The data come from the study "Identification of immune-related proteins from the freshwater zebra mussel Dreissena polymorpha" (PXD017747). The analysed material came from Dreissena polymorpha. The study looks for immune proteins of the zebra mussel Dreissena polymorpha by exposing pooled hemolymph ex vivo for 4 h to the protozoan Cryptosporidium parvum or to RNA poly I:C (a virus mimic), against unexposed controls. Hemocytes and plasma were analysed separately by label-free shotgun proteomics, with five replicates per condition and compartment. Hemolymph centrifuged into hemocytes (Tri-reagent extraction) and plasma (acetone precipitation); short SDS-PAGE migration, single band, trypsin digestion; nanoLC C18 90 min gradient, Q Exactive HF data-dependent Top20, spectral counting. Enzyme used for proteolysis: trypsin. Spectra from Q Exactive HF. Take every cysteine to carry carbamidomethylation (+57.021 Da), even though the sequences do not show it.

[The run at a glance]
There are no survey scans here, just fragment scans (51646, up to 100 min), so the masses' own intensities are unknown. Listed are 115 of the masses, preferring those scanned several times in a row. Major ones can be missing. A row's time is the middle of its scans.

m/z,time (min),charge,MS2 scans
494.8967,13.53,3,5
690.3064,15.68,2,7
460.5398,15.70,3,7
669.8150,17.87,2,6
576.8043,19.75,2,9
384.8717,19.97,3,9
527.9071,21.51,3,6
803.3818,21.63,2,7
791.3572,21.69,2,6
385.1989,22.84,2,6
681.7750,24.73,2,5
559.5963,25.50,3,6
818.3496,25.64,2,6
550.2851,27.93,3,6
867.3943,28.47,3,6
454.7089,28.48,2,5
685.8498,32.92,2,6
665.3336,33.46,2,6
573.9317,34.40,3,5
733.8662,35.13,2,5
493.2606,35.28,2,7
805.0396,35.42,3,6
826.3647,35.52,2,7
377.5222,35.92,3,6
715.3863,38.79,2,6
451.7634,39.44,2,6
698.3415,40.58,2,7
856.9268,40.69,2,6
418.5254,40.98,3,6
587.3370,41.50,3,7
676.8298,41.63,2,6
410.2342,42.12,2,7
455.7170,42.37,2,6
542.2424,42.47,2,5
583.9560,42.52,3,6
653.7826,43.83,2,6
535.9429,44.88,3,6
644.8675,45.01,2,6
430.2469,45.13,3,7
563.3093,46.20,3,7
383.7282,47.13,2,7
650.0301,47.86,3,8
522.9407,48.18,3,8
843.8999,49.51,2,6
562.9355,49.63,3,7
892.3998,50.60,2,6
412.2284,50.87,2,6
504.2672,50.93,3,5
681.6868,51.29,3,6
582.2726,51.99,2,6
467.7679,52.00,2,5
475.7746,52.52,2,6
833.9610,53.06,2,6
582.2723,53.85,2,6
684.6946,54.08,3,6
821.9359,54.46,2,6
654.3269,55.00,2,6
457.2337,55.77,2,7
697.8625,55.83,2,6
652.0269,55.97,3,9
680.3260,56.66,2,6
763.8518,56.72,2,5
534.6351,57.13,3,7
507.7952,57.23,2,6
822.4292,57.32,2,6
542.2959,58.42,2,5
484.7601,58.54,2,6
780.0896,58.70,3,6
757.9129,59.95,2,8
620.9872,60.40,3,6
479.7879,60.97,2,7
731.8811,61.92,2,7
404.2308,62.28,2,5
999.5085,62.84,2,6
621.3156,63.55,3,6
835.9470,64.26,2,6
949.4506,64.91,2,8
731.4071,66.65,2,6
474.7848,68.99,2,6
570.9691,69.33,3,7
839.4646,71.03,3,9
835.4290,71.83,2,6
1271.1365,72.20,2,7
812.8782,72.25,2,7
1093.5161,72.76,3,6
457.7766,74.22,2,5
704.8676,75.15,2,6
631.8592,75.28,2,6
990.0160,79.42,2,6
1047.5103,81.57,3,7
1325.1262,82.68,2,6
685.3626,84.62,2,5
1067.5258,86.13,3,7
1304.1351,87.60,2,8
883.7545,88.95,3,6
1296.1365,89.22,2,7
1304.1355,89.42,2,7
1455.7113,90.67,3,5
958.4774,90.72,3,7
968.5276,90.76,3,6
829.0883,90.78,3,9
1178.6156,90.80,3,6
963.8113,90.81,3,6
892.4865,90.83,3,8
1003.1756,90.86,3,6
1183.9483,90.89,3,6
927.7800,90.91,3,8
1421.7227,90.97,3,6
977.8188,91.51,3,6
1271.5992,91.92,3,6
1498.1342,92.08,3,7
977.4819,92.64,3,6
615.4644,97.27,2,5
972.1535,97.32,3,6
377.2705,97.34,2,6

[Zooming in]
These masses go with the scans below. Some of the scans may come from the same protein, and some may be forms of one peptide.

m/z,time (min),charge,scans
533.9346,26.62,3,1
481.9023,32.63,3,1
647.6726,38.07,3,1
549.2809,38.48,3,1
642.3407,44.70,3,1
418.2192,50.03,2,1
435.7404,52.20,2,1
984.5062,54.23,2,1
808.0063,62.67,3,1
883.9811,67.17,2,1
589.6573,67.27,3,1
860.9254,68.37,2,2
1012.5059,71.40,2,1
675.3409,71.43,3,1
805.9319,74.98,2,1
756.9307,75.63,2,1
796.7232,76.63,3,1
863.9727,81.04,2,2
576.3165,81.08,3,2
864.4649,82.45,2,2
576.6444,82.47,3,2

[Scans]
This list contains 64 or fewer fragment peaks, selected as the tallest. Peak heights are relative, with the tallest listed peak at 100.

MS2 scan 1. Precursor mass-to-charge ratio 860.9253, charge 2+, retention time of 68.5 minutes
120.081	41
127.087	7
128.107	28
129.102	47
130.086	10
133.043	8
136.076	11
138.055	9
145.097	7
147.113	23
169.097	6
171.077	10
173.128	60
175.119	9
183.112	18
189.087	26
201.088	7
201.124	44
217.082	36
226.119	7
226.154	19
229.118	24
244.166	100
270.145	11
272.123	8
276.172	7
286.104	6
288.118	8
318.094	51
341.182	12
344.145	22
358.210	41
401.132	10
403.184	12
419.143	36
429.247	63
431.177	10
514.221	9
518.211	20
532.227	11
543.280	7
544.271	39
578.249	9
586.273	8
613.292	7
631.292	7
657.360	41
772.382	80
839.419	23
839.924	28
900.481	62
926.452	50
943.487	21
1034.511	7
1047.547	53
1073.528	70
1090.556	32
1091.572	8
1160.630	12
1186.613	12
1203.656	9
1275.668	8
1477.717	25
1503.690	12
Ions assigned:
m/z 147.113: y1 +K
m/z 244.166: y2 +P
m/z 358.210: y3 +N
m/z 429.247: y4 +A
m/z 544.271: y5 +D
m/z 657.360: y6 +I
m/z 772.382: y7 +D
m/z 943.487: y8 +K(carb)
m/z 1090.556: y9 +F
m/z 201.124: b2 +VT
m/z 403.184: b4 +SD
m/z 518.211: b5 +D
m/z 631.292: b6 +L
m/z 129.102: y1-H2O
m/z 130.086: y1-NH3
m/z 226.154: y2-H2O
m/z 341.182: y3-NH3
m/z 926.452: y8-NH3
m/z 1073.528: y9-NH3
m/z 1186.613: y10-NH3
m/z 1503.690: y13-NH3
m/z 183.112: b2-H2O
m/z 270.145: b3-H2O
m/z 613.292: b6-H2O
m/z 173.128: a2
m/z 171.077: int TS-H2O
m/z 189.087: int TS
m/z 229.118: int DL
m/z 318.094: int SDD
m/z 344.145: int DDL
m/z 419.143: int TSDD
m/z 431.177: int SDDL
m/z 120.081: Imm-F
Call: VTSDDLFK(carb)DIDANPK
ID confidence: high
Source protein: Complement component C3 (DPMN_128616, A0A9D4H4B5)

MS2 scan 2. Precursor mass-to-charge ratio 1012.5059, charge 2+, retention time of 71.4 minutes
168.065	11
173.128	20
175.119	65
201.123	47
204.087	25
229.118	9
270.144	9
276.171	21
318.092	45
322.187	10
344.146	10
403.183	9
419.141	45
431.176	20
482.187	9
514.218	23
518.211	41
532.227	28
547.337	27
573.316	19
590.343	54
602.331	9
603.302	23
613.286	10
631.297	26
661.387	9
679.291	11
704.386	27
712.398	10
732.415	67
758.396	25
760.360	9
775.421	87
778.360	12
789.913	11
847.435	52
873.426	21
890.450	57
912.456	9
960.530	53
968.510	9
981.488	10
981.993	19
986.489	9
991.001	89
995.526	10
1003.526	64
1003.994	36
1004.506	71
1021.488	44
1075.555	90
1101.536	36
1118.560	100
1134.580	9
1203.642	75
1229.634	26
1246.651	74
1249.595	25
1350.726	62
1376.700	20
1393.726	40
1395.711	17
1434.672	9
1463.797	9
Compared with scan 1, this peptide measures about 303.16 Da heavier. Recurring here: that scan's b2, b4, b5 and b6. Moved by the same mass: that scan's y8 to 1246.651 (y10 here), y9 to 1393.726 (y11 here).
Ions assigned:
m/z 175.119: y1 +R
m/z 322.187: y2 +F
m/z 590.343: y4 +PK(carb)
m/z 704.386: y5 +N
m/z 775.421: y6 +A
m/z 890.450: y7 +D
m/z 1003.526: y8 +I
m/z 1118.560: y9 +D
m/z 1246.651: y10 +K
m/z 1393.726: y11 +F
m/z 912.456: y15++
m/z 201.123: b2 +VT
m/z 403.183: b4 +SD
m/z 518.211: b5 +D
m/z 631.297: b6 +L
m/z 778.360: b7 +F
m/z 1021.488: b9 +KD
m/z 1134.580: b10 +I
m/z 1249.595: b11 +D
m/z 1434.672: b13 +AN
m/z 573.316: y4-NH3
m/z 758.396: y6-NH3
m/z 873.426: y7-NH3
m/z 1101.536: y9-NH3
m/z 1229.634: y10-NH3
m/z 1376.700: y11-NH3
m/z 270.144: b3-H2O
m/z 613.286: b6-H2O
m/z 760.360: b7-H2O
m/z 173.128: a2
m/z 603.302: a6
m/z 1003.994: precursor-NH3++
m/z 229.118: int DL
m/z 276.171: int FK
m/z 318.092: int SDD
m/z 344.146: int DDL
m/z 419.141: int TSDD
m/z 431.176: int SDDL
Call: VTSDDLFKDIDANPK(carb)FR
ID confidence: high
Source protein: Complement component C3 (DPMN_128616, A0A9D4H4B5)

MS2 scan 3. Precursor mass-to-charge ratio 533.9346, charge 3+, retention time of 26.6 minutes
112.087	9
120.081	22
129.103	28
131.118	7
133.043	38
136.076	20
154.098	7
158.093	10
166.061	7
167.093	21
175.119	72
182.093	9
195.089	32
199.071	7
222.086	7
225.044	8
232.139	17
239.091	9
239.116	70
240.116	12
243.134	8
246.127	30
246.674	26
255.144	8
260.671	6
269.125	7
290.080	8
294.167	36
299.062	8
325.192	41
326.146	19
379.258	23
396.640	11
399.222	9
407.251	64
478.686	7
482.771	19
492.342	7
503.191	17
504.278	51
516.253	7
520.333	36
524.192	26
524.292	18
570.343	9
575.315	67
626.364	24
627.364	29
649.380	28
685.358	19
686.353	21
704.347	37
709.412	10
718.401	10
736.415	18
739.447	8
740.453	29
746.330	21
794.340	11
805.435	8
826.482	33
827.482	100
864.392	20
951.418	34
Ions assigned:
m/z 175.119: y1 +R
m/z 504.278: y4 +SLE
m/z 575.315: y5 +A
m/z 704.347: y6 +E
m/z 864.392: y7 +C
m/z 951.418: y8 +S
m/z 294.167: b2 +RH
m/z 407.251: b3 +I
m/z 520.333: b4 +I
m/z 260.671: b4++
m/z 649.380: b5 +E
m/z 325.192: b5++
m/z 736.415: b6 +S
m/z 158.093: y1-NH3
m/z 686.353: y6-H2O
m/z 718.401: b6-H2O
m/z 379.258: a3
m/z 492.342: a4
m/z 112.087: Imm-R-NH3
m/z 133.043: Imm-C(cam)
Call: RHIIESCEASLER
ID confidence: very high
Source protein: NADP-dependent oxidoreductase domain-containing protein (DPMN_070776, A0A9D4BVX2)

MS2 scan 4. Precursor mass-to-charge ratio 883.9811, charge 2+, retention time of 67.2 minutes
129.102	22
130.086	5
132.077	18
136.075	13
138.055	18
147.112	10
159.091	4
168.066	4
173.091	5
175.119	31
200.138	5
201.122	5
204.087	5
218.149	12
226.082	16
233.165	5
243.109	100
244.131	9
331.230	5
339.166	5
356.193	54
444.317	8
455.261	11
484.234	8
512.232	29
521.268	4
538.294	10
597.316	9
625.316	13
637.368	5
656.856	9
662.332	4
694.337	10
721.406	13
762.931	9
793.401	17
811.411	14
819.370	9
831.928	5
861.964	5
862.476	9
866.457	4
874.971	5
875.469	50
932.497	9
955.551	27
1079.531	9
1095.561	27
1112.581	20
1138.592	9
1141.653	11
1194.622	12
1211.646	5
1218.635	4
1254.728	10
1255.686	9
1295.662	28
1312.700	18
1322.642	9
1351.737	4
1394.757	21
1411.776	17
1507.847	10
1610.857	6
Ions assigned:
m/z 175.119: y1 +R
m/z 721.406: y5
m/z 1112.581: y8 +YVE
m/z 1211.646: y9 +V
m/z 1312.700: y10 +T
m/z 656.856: y10++
m/z 1411.776: y11 +V
m/z 762.931: y12++ +I
m/z 243.109: b2 +NQ
m/z 356.193: b3 +I
m/z 455.261: b4 +V
m/z 932.497: y7-NH3
m/z 1095.561: y8-NH3
m/z 1194.622: y9-NH3
m/z 1295.662: y10-NH3
m/z 226.082: b2-NH3
m/z 339.166: b3-NH3
m/z 538.294: b5-H2O
m/z 637.368: b6-H2O
m/z 874.971: precursor-H2O++
m/z 875.469: precursor-NH3++
m/z 201.122: int VT
m/z 136.075: Imm-Y
Call: NQIVTVYVEYLNRR
ID confidence: very high
Source protein: Complement component C3 (DPMN_128616, A0A9D4H4B5)
Probably mixed in: TAAMHLSVPLGEDIIAK (2+), giving y1 147.112, b2 173.091, y2 218.149, b3 244.131, y4 444.317, b5 512.232, b6 625.316, b8 811.411, y9 955.551, y11 1141.653, y12 1254.728, b13 1322.642

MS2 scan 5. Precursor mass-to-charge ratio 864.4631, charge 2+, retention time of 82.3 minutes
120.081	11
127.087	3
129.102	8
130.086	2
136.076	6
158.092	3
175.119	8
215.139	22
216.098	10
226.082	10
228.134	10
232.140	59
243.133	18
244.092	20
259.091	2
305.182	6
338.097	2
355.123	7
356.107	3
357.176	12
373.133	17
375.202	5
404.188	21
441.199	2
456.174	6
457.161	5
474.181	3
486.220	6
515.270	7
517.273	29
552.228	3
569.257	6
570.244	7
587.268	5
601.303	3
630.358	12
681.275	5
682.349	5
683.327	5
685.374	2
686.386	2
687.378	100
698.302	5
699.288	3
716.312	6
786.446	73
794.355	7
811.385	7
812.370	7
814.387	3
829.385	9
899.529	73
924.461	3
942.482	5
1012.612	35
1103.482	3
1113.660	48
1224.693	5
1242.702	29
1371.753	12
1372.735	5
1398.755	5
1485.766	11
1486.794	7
Ions assigned:
m/z 175.119: y1 +R
m/z 232.140: y2 +G
m/z 404.188: y4 +GN(deam)
m/z 517.273: y5 +L
m/z 630.358: y6 +I
m/z 687.378: y7 +G
m/z 786.446: y8 +V
m/z 899.529: y9 +L
m/z 1012.612: y10 +L
m/z 1113.660: y11 +T
m/z 1242.702: y12 +E
m/z 1371.753: y13 +E
m/z 243.133: b2 +LE
m/z 357.176: b3 +N
m/z 486.220: b4 +E
m/z 716.312: b6 +ET
m/z 829.385: b7 +L
m/z 942.482: b8 +L
m/z 158.092: y1-NH3
m/z 1224.693: y12-H2O
m/z 698.302: b6-H2O
m/z 699.288: b6-NH3
m/z 811.385: b7-H2O
m/z 812.370: b7-NH3
m/z 924.461: b8-H2O
m/z 215.139: a2
m/z 216.098: int EN-CO
m/z 226.082: int EN-H2O
m/z 244.092: int EN
m/z 259.091: int EE
m/z 355.123: int ENE-H2O
m/z 373.133: int ENE
m/z 474.181: int NEET
Call: LENEETLLVGILGN(deam)GR
ID confidence: very high
Source protein: Complement component C3 (DPMN_128616, A0A9D4H4B5)

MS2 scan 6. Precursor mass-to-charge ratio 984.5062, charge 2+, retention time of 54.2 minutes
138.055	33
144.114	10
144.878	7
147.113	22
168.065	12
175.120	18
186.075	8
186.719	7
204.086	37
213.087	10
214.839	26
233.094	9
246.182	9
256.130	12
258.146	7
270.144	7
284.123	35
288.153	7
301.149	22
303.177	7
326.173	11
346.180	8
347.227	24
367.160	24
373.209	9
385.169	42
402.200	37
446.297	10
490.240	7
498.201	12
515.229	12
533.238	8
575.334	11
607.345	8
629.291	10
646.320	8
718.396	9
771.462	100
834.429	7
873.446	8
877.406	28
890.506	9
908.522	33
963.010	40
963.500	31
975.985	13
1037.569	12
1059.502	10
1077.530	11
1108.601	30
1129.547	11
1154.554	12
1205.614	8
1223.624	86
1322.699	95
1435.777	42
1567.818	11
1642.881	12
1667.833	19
Ions assigned:
m/z 147.113: y1 +K
m/z 246.182: y2 +V
m/z 347.227: y3 +T
m/z 446.297: y4 +V
m/z 575.334: y5 +E
m/z 771.462: y7 +PV
m/z 908.522: y8 +H
m/z 1037.569: y9 +E
m/z 1108.601: y10 +A
m/z 1223.624: y11 +D
m/z 1322.699: y12 +V
m/z 1435.777: y13 +I
m/z 718.396: y13++
m/z 834.429: y15++ +TM
m/z 301.149: b2 +K(carb)E
m/z 402.200: b3 +T
m/z 533.238: b4 +M
m/z 646.320: b5 +I
m/z 890.506: y8-H2O
m/z 1205.614: y11-H2O
m/z 284.123: b2-NH3
m/z 385.169: b3-NH3
m/z 515.229: b4-H2O
m/z 629.291: b5-NH3
m/z 144.114: a1
m/z 975.985: precursor-NH3++
m/z 233.094: int TM
m/z 326.173: int PVE
m/z 346.180: int TMI
Call: K(carb)ETMIVDAEHPVEVTVK
ID confidence: high
Source protein: Complement component C3 (DPMN_128616, A0A9D4H4B5)

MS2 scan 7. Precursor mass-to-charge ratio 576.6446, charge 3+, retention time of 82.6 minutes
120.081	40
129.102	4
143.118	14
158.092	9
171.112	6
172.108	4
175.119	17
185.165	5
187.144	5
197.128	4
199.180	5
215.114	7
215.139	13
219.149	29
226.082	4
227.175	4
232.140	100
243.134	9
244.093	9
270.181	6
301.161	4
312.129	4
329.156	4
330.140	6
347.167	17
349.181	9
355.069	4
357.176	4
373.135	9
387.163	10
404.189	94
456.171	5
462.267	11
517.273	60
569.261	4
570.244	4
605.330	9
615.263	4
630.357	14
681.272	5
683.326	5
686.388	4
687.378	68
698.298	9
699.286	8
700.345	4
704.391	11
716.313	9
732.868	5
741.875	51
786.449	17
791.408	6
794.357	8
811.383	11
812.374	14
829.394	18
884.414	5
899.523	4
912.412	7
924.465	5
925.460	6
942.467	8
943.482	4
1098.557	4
The same neutral mass as scan 5, at another charge and at about the same time. Recurring here: that scan's y1, y2, y4, y5, y6, y7, y8 and y9.
Ions assigned:
m/z 175.119: y1 +R
m/z 232.140: y2 +G
m/z 347.167: y3 +N(deam)
m/z 404.189: y4 +G
m/z 517.273: y5 +L
m/z 630.357: y6 +I
m/z 687.378: y7 +G
m/z 786.449: y8 +V
m/z 899.523: y9 +L
m/z 243.134: b2 +LE
m/z 357.176: b3 +N
m/z 615.263: b5 +EE
m/z 716.313: b6 +T
m/z 829.394: b7 +L
m/z 158.092: y1-NH3
m/z 215.114: y2-NH3
m/z 329.156: y3-H2O
m/z 330.140: y3-NH3
m/z 387.163: y4-NH3
m/z 698.298: b6-H2O
m/z 699.286: b6-NH3
m/z 811.383: b7-H2O
m/z 812.374: b7-NH3
m/z 924.465: b8-H2O
m/z 925.460: b8-NH3
m/z 215.139: a2
m/z 143.118: int GI-CO
m/z 171.112: int GI
m/z 199.180: int LL-CO
m/z 226.082: int EN-H2O
m/z 227.175: int LL
m/z 244.093: int EN
m/z 270.181: int LVG
m/z 373.135: int ENE
Call: LENEETLLVGILGN(deam)GR
ID confidence: very high
Source protein: Complement component C3 (DPMN_128616, A0A9D4H4B5)

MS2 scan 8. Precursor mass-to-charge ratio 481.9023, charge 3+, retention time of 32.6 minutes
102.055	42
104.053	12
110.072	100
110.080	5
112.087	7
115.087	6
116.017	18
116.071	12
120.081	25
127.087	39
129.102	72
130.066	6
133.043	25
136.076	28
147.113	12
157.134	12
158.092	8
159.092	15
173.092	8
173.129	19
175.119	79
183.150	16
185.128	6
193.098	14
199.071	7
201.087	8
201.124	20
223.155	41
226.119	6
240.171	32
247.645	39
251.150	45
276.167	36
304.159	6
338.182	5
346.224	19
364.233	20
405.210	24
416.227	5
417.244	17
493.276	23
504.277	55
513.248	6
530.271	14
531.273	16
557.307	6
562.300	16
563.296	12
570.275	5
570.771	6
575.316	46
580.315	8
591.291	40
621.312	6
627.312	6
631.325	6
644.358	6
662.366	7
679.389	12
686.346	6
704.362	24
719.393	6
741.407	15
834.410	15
Against scan 3, the neutral mass is about 156.10 Da lighter. Shared peaks include scan 3's y1, y4, y5 and y6. Shifted by that mass: scan 3's b3 to 251.150 (b2 here), b4 to 364.233 (b3 here), b5 to 493.276 (b4 here).
Ions assigned:
m/z 175.119: y1 +R
m/z 304.159: y2 +E
m/z 417.244: y3 +L
m/z 504.277: y4 +S
m/z 575.316: y5 +A
m/z 704.362: y6 +E
m/z 251.150: b2 +HI
m/z 364.233: b3 +I
m/z 493.276: b4 +E
m/z 570.771: b10++
m/z 158.092: y1-NH3
m/z 557.307: y5-H2O
m/z 686.346: y6-H2O
m/z 346.224: b3-H2O
m/z 562.300: b5-H2O
m/z 223.155: a2
m/z 173.092: int EA-CO
m/z 173.129: int SL-CO
m/z 201.087: int EA
m/z 201.124: int SL
m/z 102.055: Imm-E
m/z 110.072: Imm-H
m/z 112.087: Imm-R-NH3
m/z 133.043: Imm-C(cam)
Call: HIIESCEASLER
ID confidence: very high
Source protein: NADP-dependent oxidoreductase domain-containing protein (DPMN_070776, A0A9D4BVX2)

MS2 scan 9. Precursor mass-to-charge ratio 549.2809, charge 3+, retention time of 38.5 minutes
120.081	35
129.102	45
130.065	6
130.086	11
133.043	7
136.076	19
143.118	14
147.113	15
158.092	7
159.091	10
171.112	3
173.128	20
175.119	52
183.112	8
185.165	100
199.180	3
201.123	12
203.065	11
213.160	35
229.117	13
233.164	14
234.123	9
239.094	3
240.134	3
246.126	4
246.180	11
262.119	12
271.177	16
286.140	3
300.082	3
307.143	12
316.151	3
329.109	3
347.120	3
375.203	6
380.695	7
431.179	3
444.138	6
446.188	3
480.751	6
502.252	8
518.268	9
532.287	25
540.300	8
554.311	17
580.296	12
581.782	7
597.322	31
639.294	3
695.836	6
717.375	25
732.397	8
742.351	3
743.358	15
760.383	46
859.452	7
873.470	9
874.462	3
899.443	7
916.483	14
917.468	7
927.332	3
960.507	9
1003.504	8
Ions assigned:
m/z 175.119: y1 +R
m/z 540.300: y4 +GHK(carb)
m/z 597.322: y5 +G
m/z 760.383: y6 +Y
m/z 380.695: y6++
m/z 859.452: y7 +V
m/z 1003.504: y9 +SG
m/z 502.252: y9++
m/z 213.160: b2 +IV
m/z 158.092: y1-NH3
m/z 580.296: y5-NH3
m/z 743.358: y6-NH3
m/z 899.443: y8-NH3
m/z 185.165: a2
m/z 201.123: int LD-CO
m/z 203.065: int DS
m/z 229.117: int LD
m/z 316.151: int LDS
m/z 347.120: int SDSG
m/z 431.179: int LDSD
m/z 136.076: Imm-Y
Call: IVLDSDSGVYGGHK(carb)R
ID confidence: high
Source protein: 1,4-alpha-glucan branching enzyme (DPMN_007701, A0A9D4MWN9)

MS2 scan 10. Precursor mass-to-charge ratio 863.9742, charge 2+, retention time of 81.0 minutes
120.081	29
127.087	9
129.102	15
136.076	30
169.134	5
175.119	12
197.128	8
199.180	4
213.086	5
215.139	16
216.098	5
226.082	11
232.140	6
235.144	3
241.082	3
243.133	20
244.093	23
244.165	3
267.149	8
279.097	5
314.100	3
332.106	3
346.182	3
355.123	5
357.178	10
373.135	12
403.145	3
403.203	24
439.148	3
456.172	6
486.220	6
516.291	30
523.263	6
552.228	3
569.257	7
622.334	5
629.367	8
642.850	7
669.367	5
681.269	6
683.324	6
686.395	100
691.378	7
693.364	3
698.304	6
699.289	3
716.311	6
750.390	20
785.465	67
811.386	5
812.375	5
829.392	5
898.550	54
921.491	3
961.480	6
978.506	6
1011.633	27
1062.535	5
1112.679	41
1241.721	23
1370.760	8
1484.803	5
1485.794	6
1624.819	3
Compared with scan 5, this peptide measures about 0.98 Da lighter. Recurring here: that scan's b2, b3, b4, b6, b7, y1 and y2. Moved by the same mass: scan 5's y4 to 403.203, y5 to 516.291, y6 to 629.367, y7 to 686.395, y8 to 785.465.
Ions assigned:
m/z 175.119: y1 +R
m/z 232.140: y2 +G
m/z 346.182: y3 +N
m/z 403.203: y4 +G
m/z 516.291: y5 +L
m/z 629.367: y6 +I
m/z 686.395: y7 +G
m/z 785.465: y8 +V
m/z 898.550: y9 +L
m/z 1011.633: y10 +L
m/z 1112.679: y11 +T
m/z 1241.721: y12 +E
m/z 1370.760: y13 +E
m/z 1484.803: y14 +N
m/z 243.133: b2 +LE
m/z 357.178: b3 +N
m/z 486.220: b4 +E
m/z 716.311: b6 +ET
m/z 829.392: b7 +L
m/z 669.367: y7-NH3
m/z 698.304: b6-H2O
m/z 699.289: b6-NH3
m/z 811.386: b7-H2O
m/z 812.375: b7-NH3
m/z 215.139: a2
m/z 216.098: int EN-CO
m/z 226.082: int EN-H2O
m/z 244.093: int EN
m/z 355.123: int ENE-H2O
m/z 373.135: int ENE
m/z 1485.794: y14 isotope
Call: LENEETLLVGILGNGR
ID confidence: very high
Source protein: Complement component C3 (DPMN_128616, A0A9D4H4B5)

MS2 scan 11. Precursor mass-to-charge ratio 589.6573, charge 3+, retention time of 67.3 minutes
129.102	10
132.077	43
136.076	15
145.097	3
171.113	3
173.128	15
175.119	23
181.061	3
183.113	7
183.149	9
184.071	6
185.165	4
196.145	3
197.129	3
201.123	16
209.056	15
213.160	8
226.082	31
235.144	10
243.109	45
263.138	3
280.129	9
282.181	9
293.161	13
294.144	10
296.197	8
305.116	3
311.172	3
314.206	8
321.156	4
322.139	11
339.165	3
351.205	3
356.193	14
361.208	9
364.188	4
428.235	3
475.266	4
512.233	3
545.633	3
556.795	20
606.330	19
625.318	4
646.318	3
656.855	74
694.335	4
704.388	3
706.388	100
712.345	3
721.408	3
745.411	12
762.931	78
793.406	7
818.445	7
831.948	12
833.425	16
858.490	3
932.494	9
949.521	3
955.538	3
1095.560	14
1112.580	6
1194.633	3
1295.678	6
The same neutral mass as scan 4, in a different charge state and at about the same time. Shared peaks include that scan's b2, b3, y1, y5, y8, y10++ and y12++.
Ions assigned:
m/z 175.119: y1 +R
m/z 721.408: y5
m/z 361.208: y5++
m/z 949.521: y7 +VE
m/z 475.266: y7++
m/z 1112.580: y8 +Y
m/z 556.795: y8++
m/z 606.330: y9++ +V
m/z 656.855: y10++ +T
m/z 706.388: y11++ +V
m/z 762.931: y12++ +I
m/z 243.109: b2 +NQ
m/z 356.193: b3 +I
m/z 818.445: b7
m/z 428.235: y3-NH3
m/z 704.388: y5-NH3
m/z 833.425: y6-NH3
m/z 932.494: y7-NH3
m/z 1095.560: y8-NH3
m/z 1194.633: y9-NH3
m/z 1295.678: y10-NH3
m/z 226.082: b2-NH3
m/z 339.165: b3-NH3
m/z 173.128: int VT-CO
m/z 183.113: int VT-H2O
m/z 185.165: int IV-CO
m/z 201.123: int VT
m/z 213.160: int IV
m/z 235.144: int VY-CO
m/z 263.138: int VY
m/z 296.197: int IVT-H2O
m/z 314.206: int IVT
m/z 364.188: int TVY
m/z 136.076: Imm-Y
Call: NQIVTVYVEYLNRR
ID confidence: very high
Source protein: Complement component C3 (DPMN_128616, A0A9D4H4B5)

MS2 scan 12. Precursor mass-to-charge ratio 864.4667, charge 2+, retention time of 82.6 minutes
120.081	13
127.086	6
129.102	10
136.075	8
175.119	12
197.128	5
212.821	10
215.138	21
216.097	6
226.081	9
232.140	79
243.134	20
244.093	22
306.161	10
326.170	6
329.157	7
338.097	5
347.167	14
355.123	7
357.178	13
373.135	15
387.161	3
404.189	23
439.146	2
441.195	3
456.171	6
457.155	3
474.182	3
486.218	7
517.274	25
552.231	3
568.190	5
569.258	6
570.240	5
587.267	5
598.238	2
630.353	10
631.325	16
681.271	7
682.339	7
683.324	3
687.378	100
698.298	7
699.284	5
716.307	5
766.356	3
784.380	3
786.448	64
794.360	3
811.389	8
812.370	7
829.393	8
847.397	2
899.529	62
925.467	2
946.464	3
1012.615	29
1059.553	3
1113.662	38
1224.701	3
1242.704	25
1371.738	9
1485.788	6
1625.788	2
The same neutral mass as scan 7, at another charge and at about the same time. Recurring here: that scan's y2, y3, y4, y5, y6, y7, y8 and y9.
Ions assigned:
m/z 175.119: y1 +R
m/z 232.140: y2 +G
m/z 347.167: y3 +N(deam)
m/z 404.189: y4 +G
m/z 517.274: y5 +L
m/z 630.353: y6 +I
m/z 687.378: y7 +G
m/z 786.448: y8 +V
m/z 899.529: y9 +L
m/z 1012.615: y10 +L
m/z 1113.662: y11 +T
m/z 1242.704: y12 +E
m/z 1371.738: y13 +E
m/z 1485.788: y14 +N
m/z 243.134: b2 +LE
m/z 357.178: b3 +N
m/z 486.218: b4 +E
m/z 716.307: b6 +ET
m/z 829.393: b7 +L
m/z 329.157: y3-H2O
m/z 387.161: y4-NH3
m/z 1224.701: y12-H2O
m/z 598.238: b5-NH3
m/z 698.298: b6-H2O
m/z 699.284: b6-NH3
m/z 811.389: b7-H2O
m/z 812.370: b7-NH3
m/z 215.138: a2
m/z 216.097: int EN-CO
m/z 226.081: int EN-H2O
m/z 244.093: int EN
m/z 355.123: int ENE-H2O
m/z 373.135: int ENE
m/z 474.182: int NEET
Call: LENEETLLVGILGN(deam)GR
ID confidence: very high
Source protein: Complement component C3 (DPMN_128616, A0A9D4H4B5)

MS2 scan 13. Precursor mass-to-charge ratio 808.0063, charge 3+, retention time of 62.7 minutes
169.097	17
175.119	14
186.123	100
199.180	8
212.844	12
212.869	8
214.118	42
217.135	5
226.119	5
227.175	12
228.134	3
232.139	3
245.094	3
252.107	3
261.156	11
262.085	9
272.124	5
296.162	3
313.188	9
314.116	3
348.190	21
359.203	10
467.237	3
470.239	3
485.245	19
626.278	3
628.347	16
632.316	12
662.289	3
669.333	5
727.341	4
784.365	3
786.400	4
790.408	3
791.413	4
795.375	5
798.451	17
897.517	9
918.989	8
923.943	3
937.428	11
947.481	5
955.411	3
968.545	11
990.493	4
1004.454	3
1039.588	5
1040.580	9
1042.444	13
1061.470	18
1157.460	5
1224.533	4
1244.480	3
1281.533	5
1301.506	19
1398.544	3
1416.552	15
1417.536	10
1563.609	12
Ions assigned:
m/z 261.156: y3 +GGK
m/z 348.190: y4 +S
m/z 485.245: y5 +H
m/z 632.316: y6 +F
m/z 795.375: y7 +Y
m/z 955.411: y8 +C
m/z 1042.444: y9 +S
m/z 1157.460: y10 +D
m/z 1244.480: y11 +S
m/z 1301.506: y12 +G
m/z 1416.552: y13 +D
m/z 1563.609: y14 +F
m/z 214.118: b2 +NV
m/z 313.188: b3 +V
m/z 467.237: y5-H2O
m/z 1398.544: y13-H2O
m/z 296.162: b3-NH3
m/z 186.123: a2
m/z 228.134: int LN
m/z 262.085: int NM(ox)
m/z 272.124: int VDG
Call: NVVDGLNM(ox)FDGSDSCYFHSGGK
ID confidence: very high
Source protein: 1,4-alpha-glucan branching enzyme (DPMN_007701, A0A9D4MWN9)

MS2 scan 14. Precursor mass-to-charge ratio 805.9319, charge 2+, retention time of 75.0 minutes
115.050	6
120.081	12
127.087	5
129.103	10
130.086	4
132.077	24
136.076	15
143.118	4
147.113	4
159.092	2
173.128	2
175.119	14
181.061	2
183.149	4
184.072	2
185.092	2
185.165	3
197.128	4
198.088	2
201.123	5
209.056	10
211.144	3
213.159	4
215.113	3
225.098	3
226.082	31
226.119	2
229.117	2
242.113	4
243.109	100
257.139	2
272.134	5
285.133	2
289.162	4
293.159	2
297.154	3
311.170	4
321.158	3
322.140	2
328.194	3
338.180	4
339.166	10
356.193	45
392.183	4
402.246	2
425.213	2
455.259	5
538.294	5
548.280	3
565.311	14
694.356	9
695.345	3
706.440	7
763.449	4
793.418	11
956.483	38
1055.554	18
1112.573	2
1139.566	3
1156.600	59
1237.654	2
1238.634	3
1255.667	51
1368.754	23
Relative to scan 4, the neutral mass is about 156.10 Da lighter. The peaks in common include scan 4's b2, b3, b4 and y1. Shifted by that mass: scan 4's y5 to 565.311 (y4 here), y8 to 956.483 (y7 here), y9 to 1055.554 (y8 here), y10 to 1156.600 (y9 here), y11 to 1255.667 (y10 here).
Ions assigned:
m/z 175.119: y1 +R
m/z 289.162: y2 +N
m/z 402.246: y3 +L
m/z 565.311: y4 +Y
m/z 694.356: y5 +E
m/z 793.418: y6 +V
m/z 956.483: y7 +Y
m/z 1055.554: y8 +V
m/z 1156.600: y9 +T
m/z 1255.667: y10 +V
m/z 1368.754: y11 +I
m/z 243.109: b2 +NQ
m/z 356.193: b3 +I
m/z 455.259: b4 +V
m/z 272.134: y2-NH3
m/z 548.280: y4-NH3
m/z 1139.566: y9-NH3
m/z 1237.654: y10-H2O
m/z 1238.634: y10-NH3
m/z 225.098: b2-H2O
m/z 226.082: b2-NH3
m/z 338.180: b3-H2O
m/z 339.166: b3-NH3
m/z 538.294: b5-H2O
m/z 215.113: a2
m/z 328.194: a3
m/z 173.128: int VT-CO
m/z 185.165: int IV-CO
m/z 201.123: int VT
m/z 213.159: int IV
m/z 229.117: int VE
m/z 392.183: int YVE
m/z 136.076: Imm-Y
Call: NQIVTVYVEYLNR
ID confidence: very high
Source protein: Complement component C3 (DPMN_128616, A0A9D4H4B5)

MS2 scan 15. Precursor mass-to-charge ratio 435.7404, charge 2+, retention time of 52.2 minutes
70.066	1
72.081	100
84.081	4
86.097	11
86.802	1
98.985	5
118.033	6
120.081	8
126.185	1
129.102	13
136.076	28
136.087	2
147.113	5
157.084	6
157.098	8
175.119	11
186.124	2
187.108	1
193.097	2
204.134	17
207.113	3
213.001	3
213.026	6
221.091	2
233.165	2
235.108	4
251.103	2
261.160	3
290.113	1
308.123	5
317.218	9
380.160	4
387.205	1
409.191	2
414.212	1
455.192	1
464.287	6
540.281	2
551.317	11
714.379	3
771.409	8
Ions assigned:
m/z 147.113: y1 +K
m/z 204.134: y2 +G
m/z 317.218: y3 +L
m/z 464.287: y4 +F
m/z 551.317: y5 +S
m/z 714.379: y6 +Y
m/z 771.409: y7 +G
m/z 157.098: b2 +VG
m/z 186.124: y2-H2O
m/z 187.108: y2-NH3
m/z 129.102: a2
m/z 193.097: int GY-CO
m/z 207.113: int SF-CO
m/z 221.091: int GY
m/z 233.165: int FL-CO
m/z 235.108: int SF
m/z 251.103: int YS
m/z 261.160: int FL
m/z 290.113: int GYS-H2O
m/z 308.123: int GYS
m/z 455.192: int GYSF
m/z 72.081: Imm-V
m/z 84.081: Imm-K-NH3
m/z 86.097: Imm-L/I
m/z 120.081: Imm-F
m/z 136.076: Imm-Y
Call: VGYSFLGK
ID confidence: very high
Source protein: NADP-dependent oxidoreductase domain-containing protein (DPMN_070776, A0A9D4BVX2)

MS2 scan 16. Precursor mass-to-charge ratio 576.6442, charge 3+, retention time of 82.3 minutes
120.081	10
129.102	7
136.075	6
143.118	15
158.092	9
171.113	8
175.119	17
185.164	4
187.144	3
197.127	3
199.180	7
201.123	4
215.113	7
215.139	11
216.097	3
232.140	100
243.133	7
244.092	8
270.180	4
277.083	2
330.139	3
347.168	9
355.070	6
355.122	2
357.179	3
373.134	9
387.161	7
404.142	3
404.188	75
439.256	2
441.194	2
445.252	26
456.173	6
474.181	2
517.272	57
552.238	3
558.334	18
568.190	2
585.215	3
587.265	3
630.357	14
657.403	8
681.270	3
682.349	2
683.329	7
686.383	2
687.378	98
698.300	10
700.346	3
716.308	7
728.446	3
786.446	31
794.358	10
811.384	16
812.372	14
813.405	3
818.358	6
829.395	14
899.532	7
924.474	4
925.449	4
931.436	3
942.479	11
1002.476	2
The same neutral mass as scan 5, in a different charge state and at about the same time. Shared peaks include that scan's y1, y2, y4, y5, y6, y7, y8 and y9.
Ions assigned:
m/z 175.119: y1 +R
m/z 232.140: y2 +G
m/z 347.168: y3 +N(deam)
m/z 404.188: y4 +G
m/z 517.272: y5 +L
m/z 630.357: y6 +I
m/z 687.378: y7 +G
m/z 786.446: y8 +V
m/z 899.532: y9 +L
m/z 686.383: y13++
m/z 243.133: b2 +LE
m/z 357.179: b3 +N
m/z 716.308: b6 +EET
m/z 829.395: b7 +L
m/z 942.479: b8 +L
m/z 158.092: y1-NH3
m/z 215.113: y2-NH3
m/z 330.139: y3-NH3
m/z 387.161: y4-NH3
m/z 698.300: b6-H2O
m/z 811.384: b7-H2O
m/z 812.372: b7-NH3
m/z 924.474: b8-H2O
m/z 925.449: b8-NH3
m/z 215.139: a2
m/z 143.118: int GI-CO
m/z 171.113: int GI
m/z 216.097: int EN-CO
m/z 244.092: int EN
m/z 270.180: int LVG
m/z 355.122: int ENE-H2O
m/z 373.134: int ENE
m/z 474.181: int NEET
Call: LENEETLLVGILGN(deam)GR
ID confidence: very high
Source protein: Complement component C3 (DPMN_128616, A0A9D4H4B5)

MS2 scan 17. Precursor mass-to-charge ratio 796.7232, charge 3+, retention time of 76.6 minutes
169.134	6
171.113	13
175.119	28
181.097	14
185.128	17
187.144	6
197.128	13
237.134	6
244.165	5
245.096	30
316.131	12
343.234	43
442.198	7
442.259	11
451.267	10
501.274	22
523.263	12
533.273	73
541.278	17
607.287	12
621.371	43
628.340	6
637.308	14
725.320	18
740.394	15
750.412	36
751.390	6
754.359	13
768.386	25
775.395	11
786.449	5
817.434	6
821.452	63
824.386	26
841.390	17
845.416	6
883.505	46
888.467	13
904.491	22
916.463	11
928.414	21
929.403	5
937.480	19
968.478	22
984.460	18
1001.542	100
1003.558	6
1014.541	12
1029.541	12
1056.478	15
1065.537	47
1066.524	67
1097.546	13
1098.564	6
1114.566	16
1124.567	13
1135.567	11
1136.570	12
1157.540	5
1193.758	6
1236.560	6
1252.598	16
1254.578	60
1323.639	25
Ions assigned:
m/z 175.119: y1 +R
m/z 451.267: y3 +YL
m/z 621.371: y5 +GI
m/z 750.412: y6 +E
m/z 821.452: y7 +A
m/z 968.478: y8 +M(ox)
m/z 1065.537: y9 +P
m/z 533.273: y9++
m/z 1136.570: y10 +A
m/z 725.320: b7
m/z 824.386: b8 +V
m/z 937.480: b9 +L
m/z 1066.524: b10 +E
m/z 1252.598: b11 +W
m/z 1323.639: b12 +A
m/z 904.491: y8-CH4SO
m/z 1001.542: y9-CH4SO
m/z 501.274: y9-CH4SO++
m/z 775.395: precursor-CH4SO+++
m/z 171.113: int GI
m/z 237.134: int HV
m/z 245.096: int PM(ox)
m/z 316.131: int EW
Call: TSDNGIHVLEWAPM(ox)AEGIYLR
ID confidence: very high
Source protein: 1,4-alpha-glucan branching enzyme (DPMN_007701, A0A9D4MWN9)

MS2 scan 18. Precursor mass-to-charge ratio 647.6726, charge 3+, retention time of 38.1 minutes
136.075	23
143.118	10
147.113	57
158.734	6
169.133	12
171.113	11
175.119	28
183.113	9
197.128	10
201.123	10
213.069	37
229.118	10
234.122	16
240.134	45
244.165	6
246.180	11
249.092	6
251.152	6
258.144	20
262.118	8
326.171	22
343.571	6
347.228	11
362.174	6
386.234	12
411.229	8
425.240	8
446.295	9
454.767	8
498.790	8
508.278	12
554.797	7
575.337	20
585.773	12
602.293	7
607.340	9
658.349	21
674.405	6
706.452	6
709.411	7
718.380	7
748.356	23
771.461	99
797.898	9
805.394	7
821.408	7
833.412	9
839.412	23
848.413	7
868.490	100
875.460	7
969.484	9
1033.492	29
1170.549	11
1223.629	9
Relative to scan 6, this peptide measures about 27.00 Da lighter. The peaks in common include that scan's y1, y2, y3, y4, y5, y7 and y11.
Ions assigned:
m/z 147.113: y1 +K
m/z 246.180: y2 +V
m/z 347.228: y3 +T
m/z 446.295: y4 +V
m/z 575.337: y5 +E
m/z 674.405: y6 +V
m/z 771.461: y7 +P
m/z 386.234: y7++
m/z 454.767: y8++ +H
m/z 554.797: y10++ +AE
m/z 1223.629: y11 +D
m/z 258.144: b2 +KE
m/z 718.380: b6
m/z 833.412: b7 +D
m/z 1033.492: b9 +AE
m/z 1170.549: b10 +H
m/z 585.773: b10++
m/z 748.356: b13++ +PVE
m/z 797.898: b14++ +V
m/z 848.413: b15++ +T
m/z 240.134: b2-H2O
m/z 602.293: b5-NH3
m/z 969.484: b9-CH4SO
m/z 839.412: b15-H2O++
m/z 169.133: int PV-CO
m/z 183.113: int VT-H2O
m/z 197.128: int PV
m/z 201.123: int VT
m/z 229.118: int VE
m/z 249.092: int TM(ox)
m/z 326.171: int PVE
m/z 362.174: int TM(ox)I
m/z 425.240: int PVEV
Call: KETM(ox)IVDAEHPVEVTVK
ID confidence: very high
Source protein: Complement component C3 (DPMN_128616, A0A9D4H4B5)

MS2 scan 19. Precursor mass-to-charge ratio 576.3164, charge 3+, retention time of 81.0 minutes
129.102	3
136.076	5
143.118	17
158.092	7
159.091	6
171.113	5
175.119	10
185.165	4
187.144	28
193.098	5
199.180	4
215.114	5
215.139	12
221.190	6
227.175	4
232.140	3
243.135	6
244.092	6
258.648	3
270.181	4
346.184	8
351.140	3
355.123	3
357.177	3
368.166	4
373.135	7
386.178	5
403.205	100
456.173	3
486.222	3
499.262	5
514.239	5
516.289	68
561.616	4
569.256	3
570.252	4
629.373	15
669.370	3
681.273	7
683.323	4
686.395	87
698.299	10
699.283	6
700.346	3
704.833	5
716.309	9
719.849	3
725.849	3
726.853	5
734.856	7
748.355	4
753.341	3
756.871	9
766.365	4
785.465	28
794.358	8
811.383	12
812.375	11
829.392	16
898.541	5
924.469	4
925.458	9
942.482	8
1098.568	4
The same neutral mass as scan 10, at another charge and at about the same time. Shared peaks include scan 10's y2, y3, y4, y5, y6, y7, y8 and y9.
Ions assigned:
m/z 175.119: y1 +R
m/z 232.140: y2 +G
m/z 346.184: y3 +N
m/z 403.205: y4 +G
m/z 516.289: y5 +L
m/z 258.648: y5++
m/z 629.373: y6 +I
m/z 686.395: y7 +G
m/z 785.465: y8 +V
m/z 898.541: y9 +L
m/z 243.135: b2 +LE
m/z 357.177: b3 +N
m/z 486.222: b4 +E
m/z 716.309: b6 +ET
m/z 829.392: b7 +L
m/z 942.482: b8 +L
m/z 1098.568: b10 +VG
m/z 158.092: y1-NH3
m/z 215.114: y2-NH3
m/z 386.178: y4-NH3
m/z 499.262: y5-NH3
m/z 669.370: y7-NH3
m/z 698.299: b6-H2O
m/z 699.283: b6-NH3
m/z 811.383: b7-H2O
m/z 812.375: b7-NH3
m/z 924.469: b8-H2O
m/z 925.458: b8-NH3
m/z 215.139: a2
m/z 143.118: int GI-CO
m/z 171.113: int GI
m/z 199.180: int LL-CO
m/z 227.175: int LL
m/z 244.092: int EN
m/z 270.181: int LVG
m/z 355.123: int ENE-H2O
m/z 373.135: int ENE
Call: LENEETLLVGILGNGR
ID confidence: very high
Source protein: Complement component C3 (DPMN_128616, A0A9D4H4B5)

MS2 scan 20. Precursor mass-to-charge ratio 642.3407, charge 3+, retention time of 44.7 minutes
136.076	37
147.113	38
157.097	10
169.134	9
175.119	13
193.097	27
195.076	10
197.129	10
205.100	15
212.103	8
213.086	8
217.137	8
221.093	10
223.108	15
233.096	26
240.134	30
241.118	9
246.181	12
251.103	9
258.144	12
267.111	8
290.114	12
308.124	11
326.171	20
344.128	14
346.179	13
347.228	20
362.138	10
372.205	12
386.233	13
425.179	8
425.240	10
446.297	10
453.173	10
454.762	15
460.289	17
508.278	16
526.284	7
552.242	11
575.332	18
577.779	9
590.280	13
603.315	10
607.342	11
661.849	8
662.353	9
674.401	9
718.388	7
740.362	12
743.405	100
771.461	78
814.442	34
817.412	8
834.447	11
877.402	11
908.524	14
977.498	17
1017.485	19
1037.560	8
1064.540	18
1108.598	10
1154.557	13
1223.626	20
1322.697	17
Compared with scan 18, the neutral mass is about 16.00 Da lighter. Recurring here: scan 18's y3, y4, y5, y6, y7, y7++, y8++ and y11. Shifted by that mass, divided by the ion's charge: that scan's b7 to 817.412, b9 to 1017.485, b10 to 1154.557, b10++ to 577.779, b13++ to 740.362.
Ions assigned:
m/z 147.113: y1 +K
m/z 246.181: y2 +V
m/z 347.228: y3 +T
m/z 446.297: y4 +V
m/z 575.332: y5 +E
m/z 674.401: y6 +V
m/z 771.461: y7 +P
m/z 386.233: y7++
m/z 908.524: y8 +H
m/z 454.762: y8++
m/z 1037.560: y9 +E
m/z 1108.598: y10 +A
m/z 1223.626: y11 +D
m/z 1322.697: y12 +V
m/z 661.849: y12++
m/z 718.388: y13++ +I
m/z 258.144: b2 +KE
m/z 603.315: b5 +TMI
m/z 817.412: b7 +VD
m/z 1017.485: b9 +AE
m/z 1154.557: b10 +H
m/z 577.779: b10++
m/z 740.362: b13++ +PVE
m/z 240.134: b2-H2O
m/z 241.118: b2-NH3
m/z 169.134: int PV-CO
m/z 197.129: int PV
m/z 205.100: int TM-CO
m/z 233.096: int TM
m/z 326.171: int PVE
m/z 344.128: int ETM-H2O
m/z 346.179: int TMI
m/z 362.138: int ETM
m/z 425.240: int PVEV
m/z 453.173: int DAEH
m/z 526.284: int PVEVT
m/z 662.353: y12++ isotope
Call: KETMIVDAEHPVEVTVK
ID confidence: very high
Source protein: Complement component C3 (DPMN_128616, A0A9D4H4B5)

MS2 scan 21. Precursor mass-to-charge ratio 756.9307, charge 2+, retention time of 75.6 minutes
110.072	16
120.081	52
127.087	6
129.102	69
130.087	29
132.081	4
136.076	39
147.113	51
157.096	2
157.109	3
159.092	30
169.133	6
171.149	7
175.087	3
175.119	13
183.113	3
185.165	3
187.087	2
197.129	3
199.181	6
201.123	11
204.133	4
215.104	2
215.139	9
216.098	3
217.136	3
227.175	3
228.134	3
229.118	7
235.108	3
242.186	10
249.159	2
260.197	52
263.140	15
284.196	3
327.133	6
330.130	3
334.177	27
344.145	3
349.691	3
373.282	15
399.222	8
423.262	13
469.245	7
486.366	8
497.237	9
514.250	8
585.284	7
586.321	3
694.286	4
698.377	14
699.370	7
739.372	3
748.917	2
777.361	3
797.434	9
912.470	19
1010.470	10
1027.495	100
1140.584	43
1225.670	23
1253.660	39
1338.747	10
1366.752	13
Ions assigned:
m/z 147.113: y1 +K
m/z 260.197: y2 +L
m/z 373.282: y3 +L
m/z 486.366: y4 +I
m/z 585.284: b4
m/z 698.377: b5 +L
m/z 797.434: b6 +V
m/z 399.222: b6++
m/z 912.470: b7 +D
m/z 1027.495: b8 +D
m/z 514.250: b8++
m/z 1140.584: b9 +I
m/z 1253.660: b10 +L
m/z 1366.752: b11 +L
m/z 129.102: y1-H2O
m/z 130.087: y1-NH3
m/z 242.186: y2-H2O
m/z 1338.747: y11-H2O
m/z 1010.470: b8-NH3
m/z 1225.670: a10
m/z 199.181: int IL-CO
m/z 201.123: int DI-CO
m/z 215.104: int VD
m/z 227.175: int IL
m/z 228.134: int NL
m/z 229.118: int DI
m/z 330.130: int VDD
m/z 344.145: int DDI
m/z 159.092: Imm-W
Call: RQWNLVDDILLK
ID confidence: very high
Source protein: 1,4-alpha-glucan branching enzyme (DPMN_007701, A0A9D4MWN9)

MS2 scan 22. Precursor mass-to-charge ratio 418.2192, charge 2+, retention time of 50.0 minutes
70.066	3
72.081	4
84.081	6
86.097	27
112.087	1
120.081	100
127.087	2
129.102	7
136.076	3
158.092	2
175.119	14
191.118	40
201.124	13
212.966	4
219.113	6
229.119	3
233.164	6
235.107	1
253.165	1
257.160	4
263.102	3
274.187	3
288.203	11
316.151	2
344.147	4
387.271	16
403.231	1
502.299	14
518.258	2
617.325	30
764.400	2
Ions assigned:
m/z 175.119: y1 +R
m/z 274.187: y2 +V
m/z 387.271: y3 +L
m/z 502.299: y4 +D
m/z 617.325: y5 +D
m/z 764.400: y6 +F
m/z 219.113: b2 +AF
m/z 158.092: y1-NH3
m/z 257.160: y2-NH3
m/z 191.118: a2
m/z 201.124: int DL-CO
m/z 229.119: int DL
m/z 235.107: int FD-CO
m/z 263.102: int FD
m/z 344.147: int DDL
m/z 72.081: Imm-V
m/z 86.097: Imm-L/I
m/z 112.087: Imm-R-NH3
m/z 120.081: Imm-F
Call: AFDDLVR
ID confidence: very high
Source protein: NADP-dependent oxidoreductase domain-containing protein (DPMN_070776, A0A9D4BVX2)

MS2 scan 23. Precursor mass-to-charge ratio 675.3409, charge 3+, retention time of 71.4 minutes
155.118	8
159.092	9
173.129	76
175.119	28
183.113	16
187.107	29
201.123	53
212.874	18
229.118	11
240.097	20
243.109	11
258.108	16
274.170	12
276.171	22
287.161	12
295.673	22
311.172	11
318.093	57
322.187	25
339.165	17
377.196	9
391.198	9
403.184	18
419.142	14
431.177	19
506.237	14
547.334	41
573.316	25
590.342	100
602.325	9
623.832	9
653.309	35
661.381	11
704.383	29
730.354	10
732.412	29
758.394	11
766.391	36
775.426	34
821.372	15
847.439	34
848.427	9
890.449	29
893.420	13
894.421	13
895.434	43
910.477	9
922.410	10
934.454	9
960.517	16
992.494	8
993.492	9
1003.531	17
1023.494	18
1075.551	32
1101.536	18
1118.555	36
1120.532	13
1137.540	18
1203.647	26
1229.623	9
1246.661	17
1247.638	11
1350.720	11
The same neutral mass and time as scan 2, whose y2, y4, y5, y6, y7, y8, y9 and y10 are here too. So it is probably the same peptide, though this scan can't settle it alone.
Ions assigned: none made
Call: unidentified

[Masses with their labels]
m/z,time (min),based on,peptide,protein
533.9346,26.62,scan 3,RHIIESCEASLER,NADP-dependent oxidoreductase domain-containing protein (A0A9D4BVX2)
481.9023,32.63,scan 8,HIIESCEASLER,NADP-dependent oxidoreductase domain-containing protein (A0A9D4BVX2)
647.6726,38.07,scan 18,KETM(ox)IVDAEHPVEVTVK,Complement component C3 (A0A9D4H4B5)
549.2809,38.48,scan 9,IVLDSDSGVYGGHK(carb)R,"1,4-alpha-glucan branching enzyme (A0A9D4MWN9)"
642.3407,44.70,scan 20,KETMIVDAEHPVEVTVK,Complement component C3 (A0A9D4H4B5)
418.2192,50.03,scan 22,AFDDLVR,NADP-dependent oxidoreductase domain-containing protein (A0A9D4BVX2)
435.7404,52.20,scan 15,VGYSFLGK,NADP-dependent oxidoreductase domain-containing protein (A0A9D4BVX2)
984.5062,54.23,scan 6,K(carb)ETMIVDAEHPVEVTVK,Complement component C3 (A0A9D4H4B5)
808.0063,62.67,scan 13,NVVDGLNM(ox)FDGSDSCYFHSGGK,"1,4-alpha-glucan branching enzyme (A0A9D4MWN9)"
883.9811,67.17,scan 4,NQIVTVYVEYLNRR,Complement component C3 (A0A9D4H4B5)
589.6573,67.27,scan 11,NQIVTVYVEYLNRR,Complement component C3 (A0A9D4H4B5)
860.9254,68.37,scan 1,VTSDDLFK(carb)DIDANPK,Complement component C3 (A0A9D4H4B5)
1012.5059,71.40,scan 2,VTSDDLFKDIDANPK(carb)FR,Complement component C3 (A0A9D4H4B5)
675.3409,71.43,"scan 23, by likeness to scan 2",VTSDDLFKDIDANPK(carb)FR,Complement component C3 (A0A9D4H4B5)
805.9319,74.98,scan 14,NQIVTVYVEYLNR,Complement component C3 (A0A9D4H4B5)
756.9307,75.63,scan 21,RQWNLVDDILLK,"1,4-alpha-glucan branching enzyme (A0A9D4MWN9)"
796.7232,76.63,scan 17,TSDNGIHVLEWAPM(ox)AEGIYLR,"1,4-alpha-glucan branching enzyme (A0A9D4MWN9)"
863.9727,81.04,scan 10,LENEETLLVGILGNGR,Complement component C3 (A0A9D4H4B5)
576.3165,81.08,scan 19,LENEETLLVGILGNGR,Complement component C3 (A0A9D4H4B5)
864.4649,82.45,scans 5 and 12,LENEETLLVGILGN(deam)GR,Complement component C3 (A0A9D4H4B5)
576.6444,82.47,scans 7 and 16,LENEETLLVGILGN(deam)GR,Complement component C3 (A0A9D4H4B5)

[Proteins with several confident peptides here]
- Scans 1, 2, 4, 5, 6, 7, 10, 11, 12, 14, 16, 18, 19 and 20: 6 peptides of Complement component C3 (DPMN_128616, A0A9D4H4B5). These scans cover residues 31-60 and 64-97 of its 1083 residues.
- Scans 3, 8, 15 and 22: 4 peptides of NADP-dependent oxidoreductase domain-containing protein (DPMN_070776, A0A9D4BVX2). These scans cover residues 5-12, 116-128 and 154-160 of its 374 residues.
- Scans 9, 13, 17 and 21: 4 peptides of 1,4-alpha-glucan branching enzyme (DPMN_007701, A0A9D4MWN9). These scans cover residues 63-83, 277-298, 548-559 and 637-651 of its 688 residues.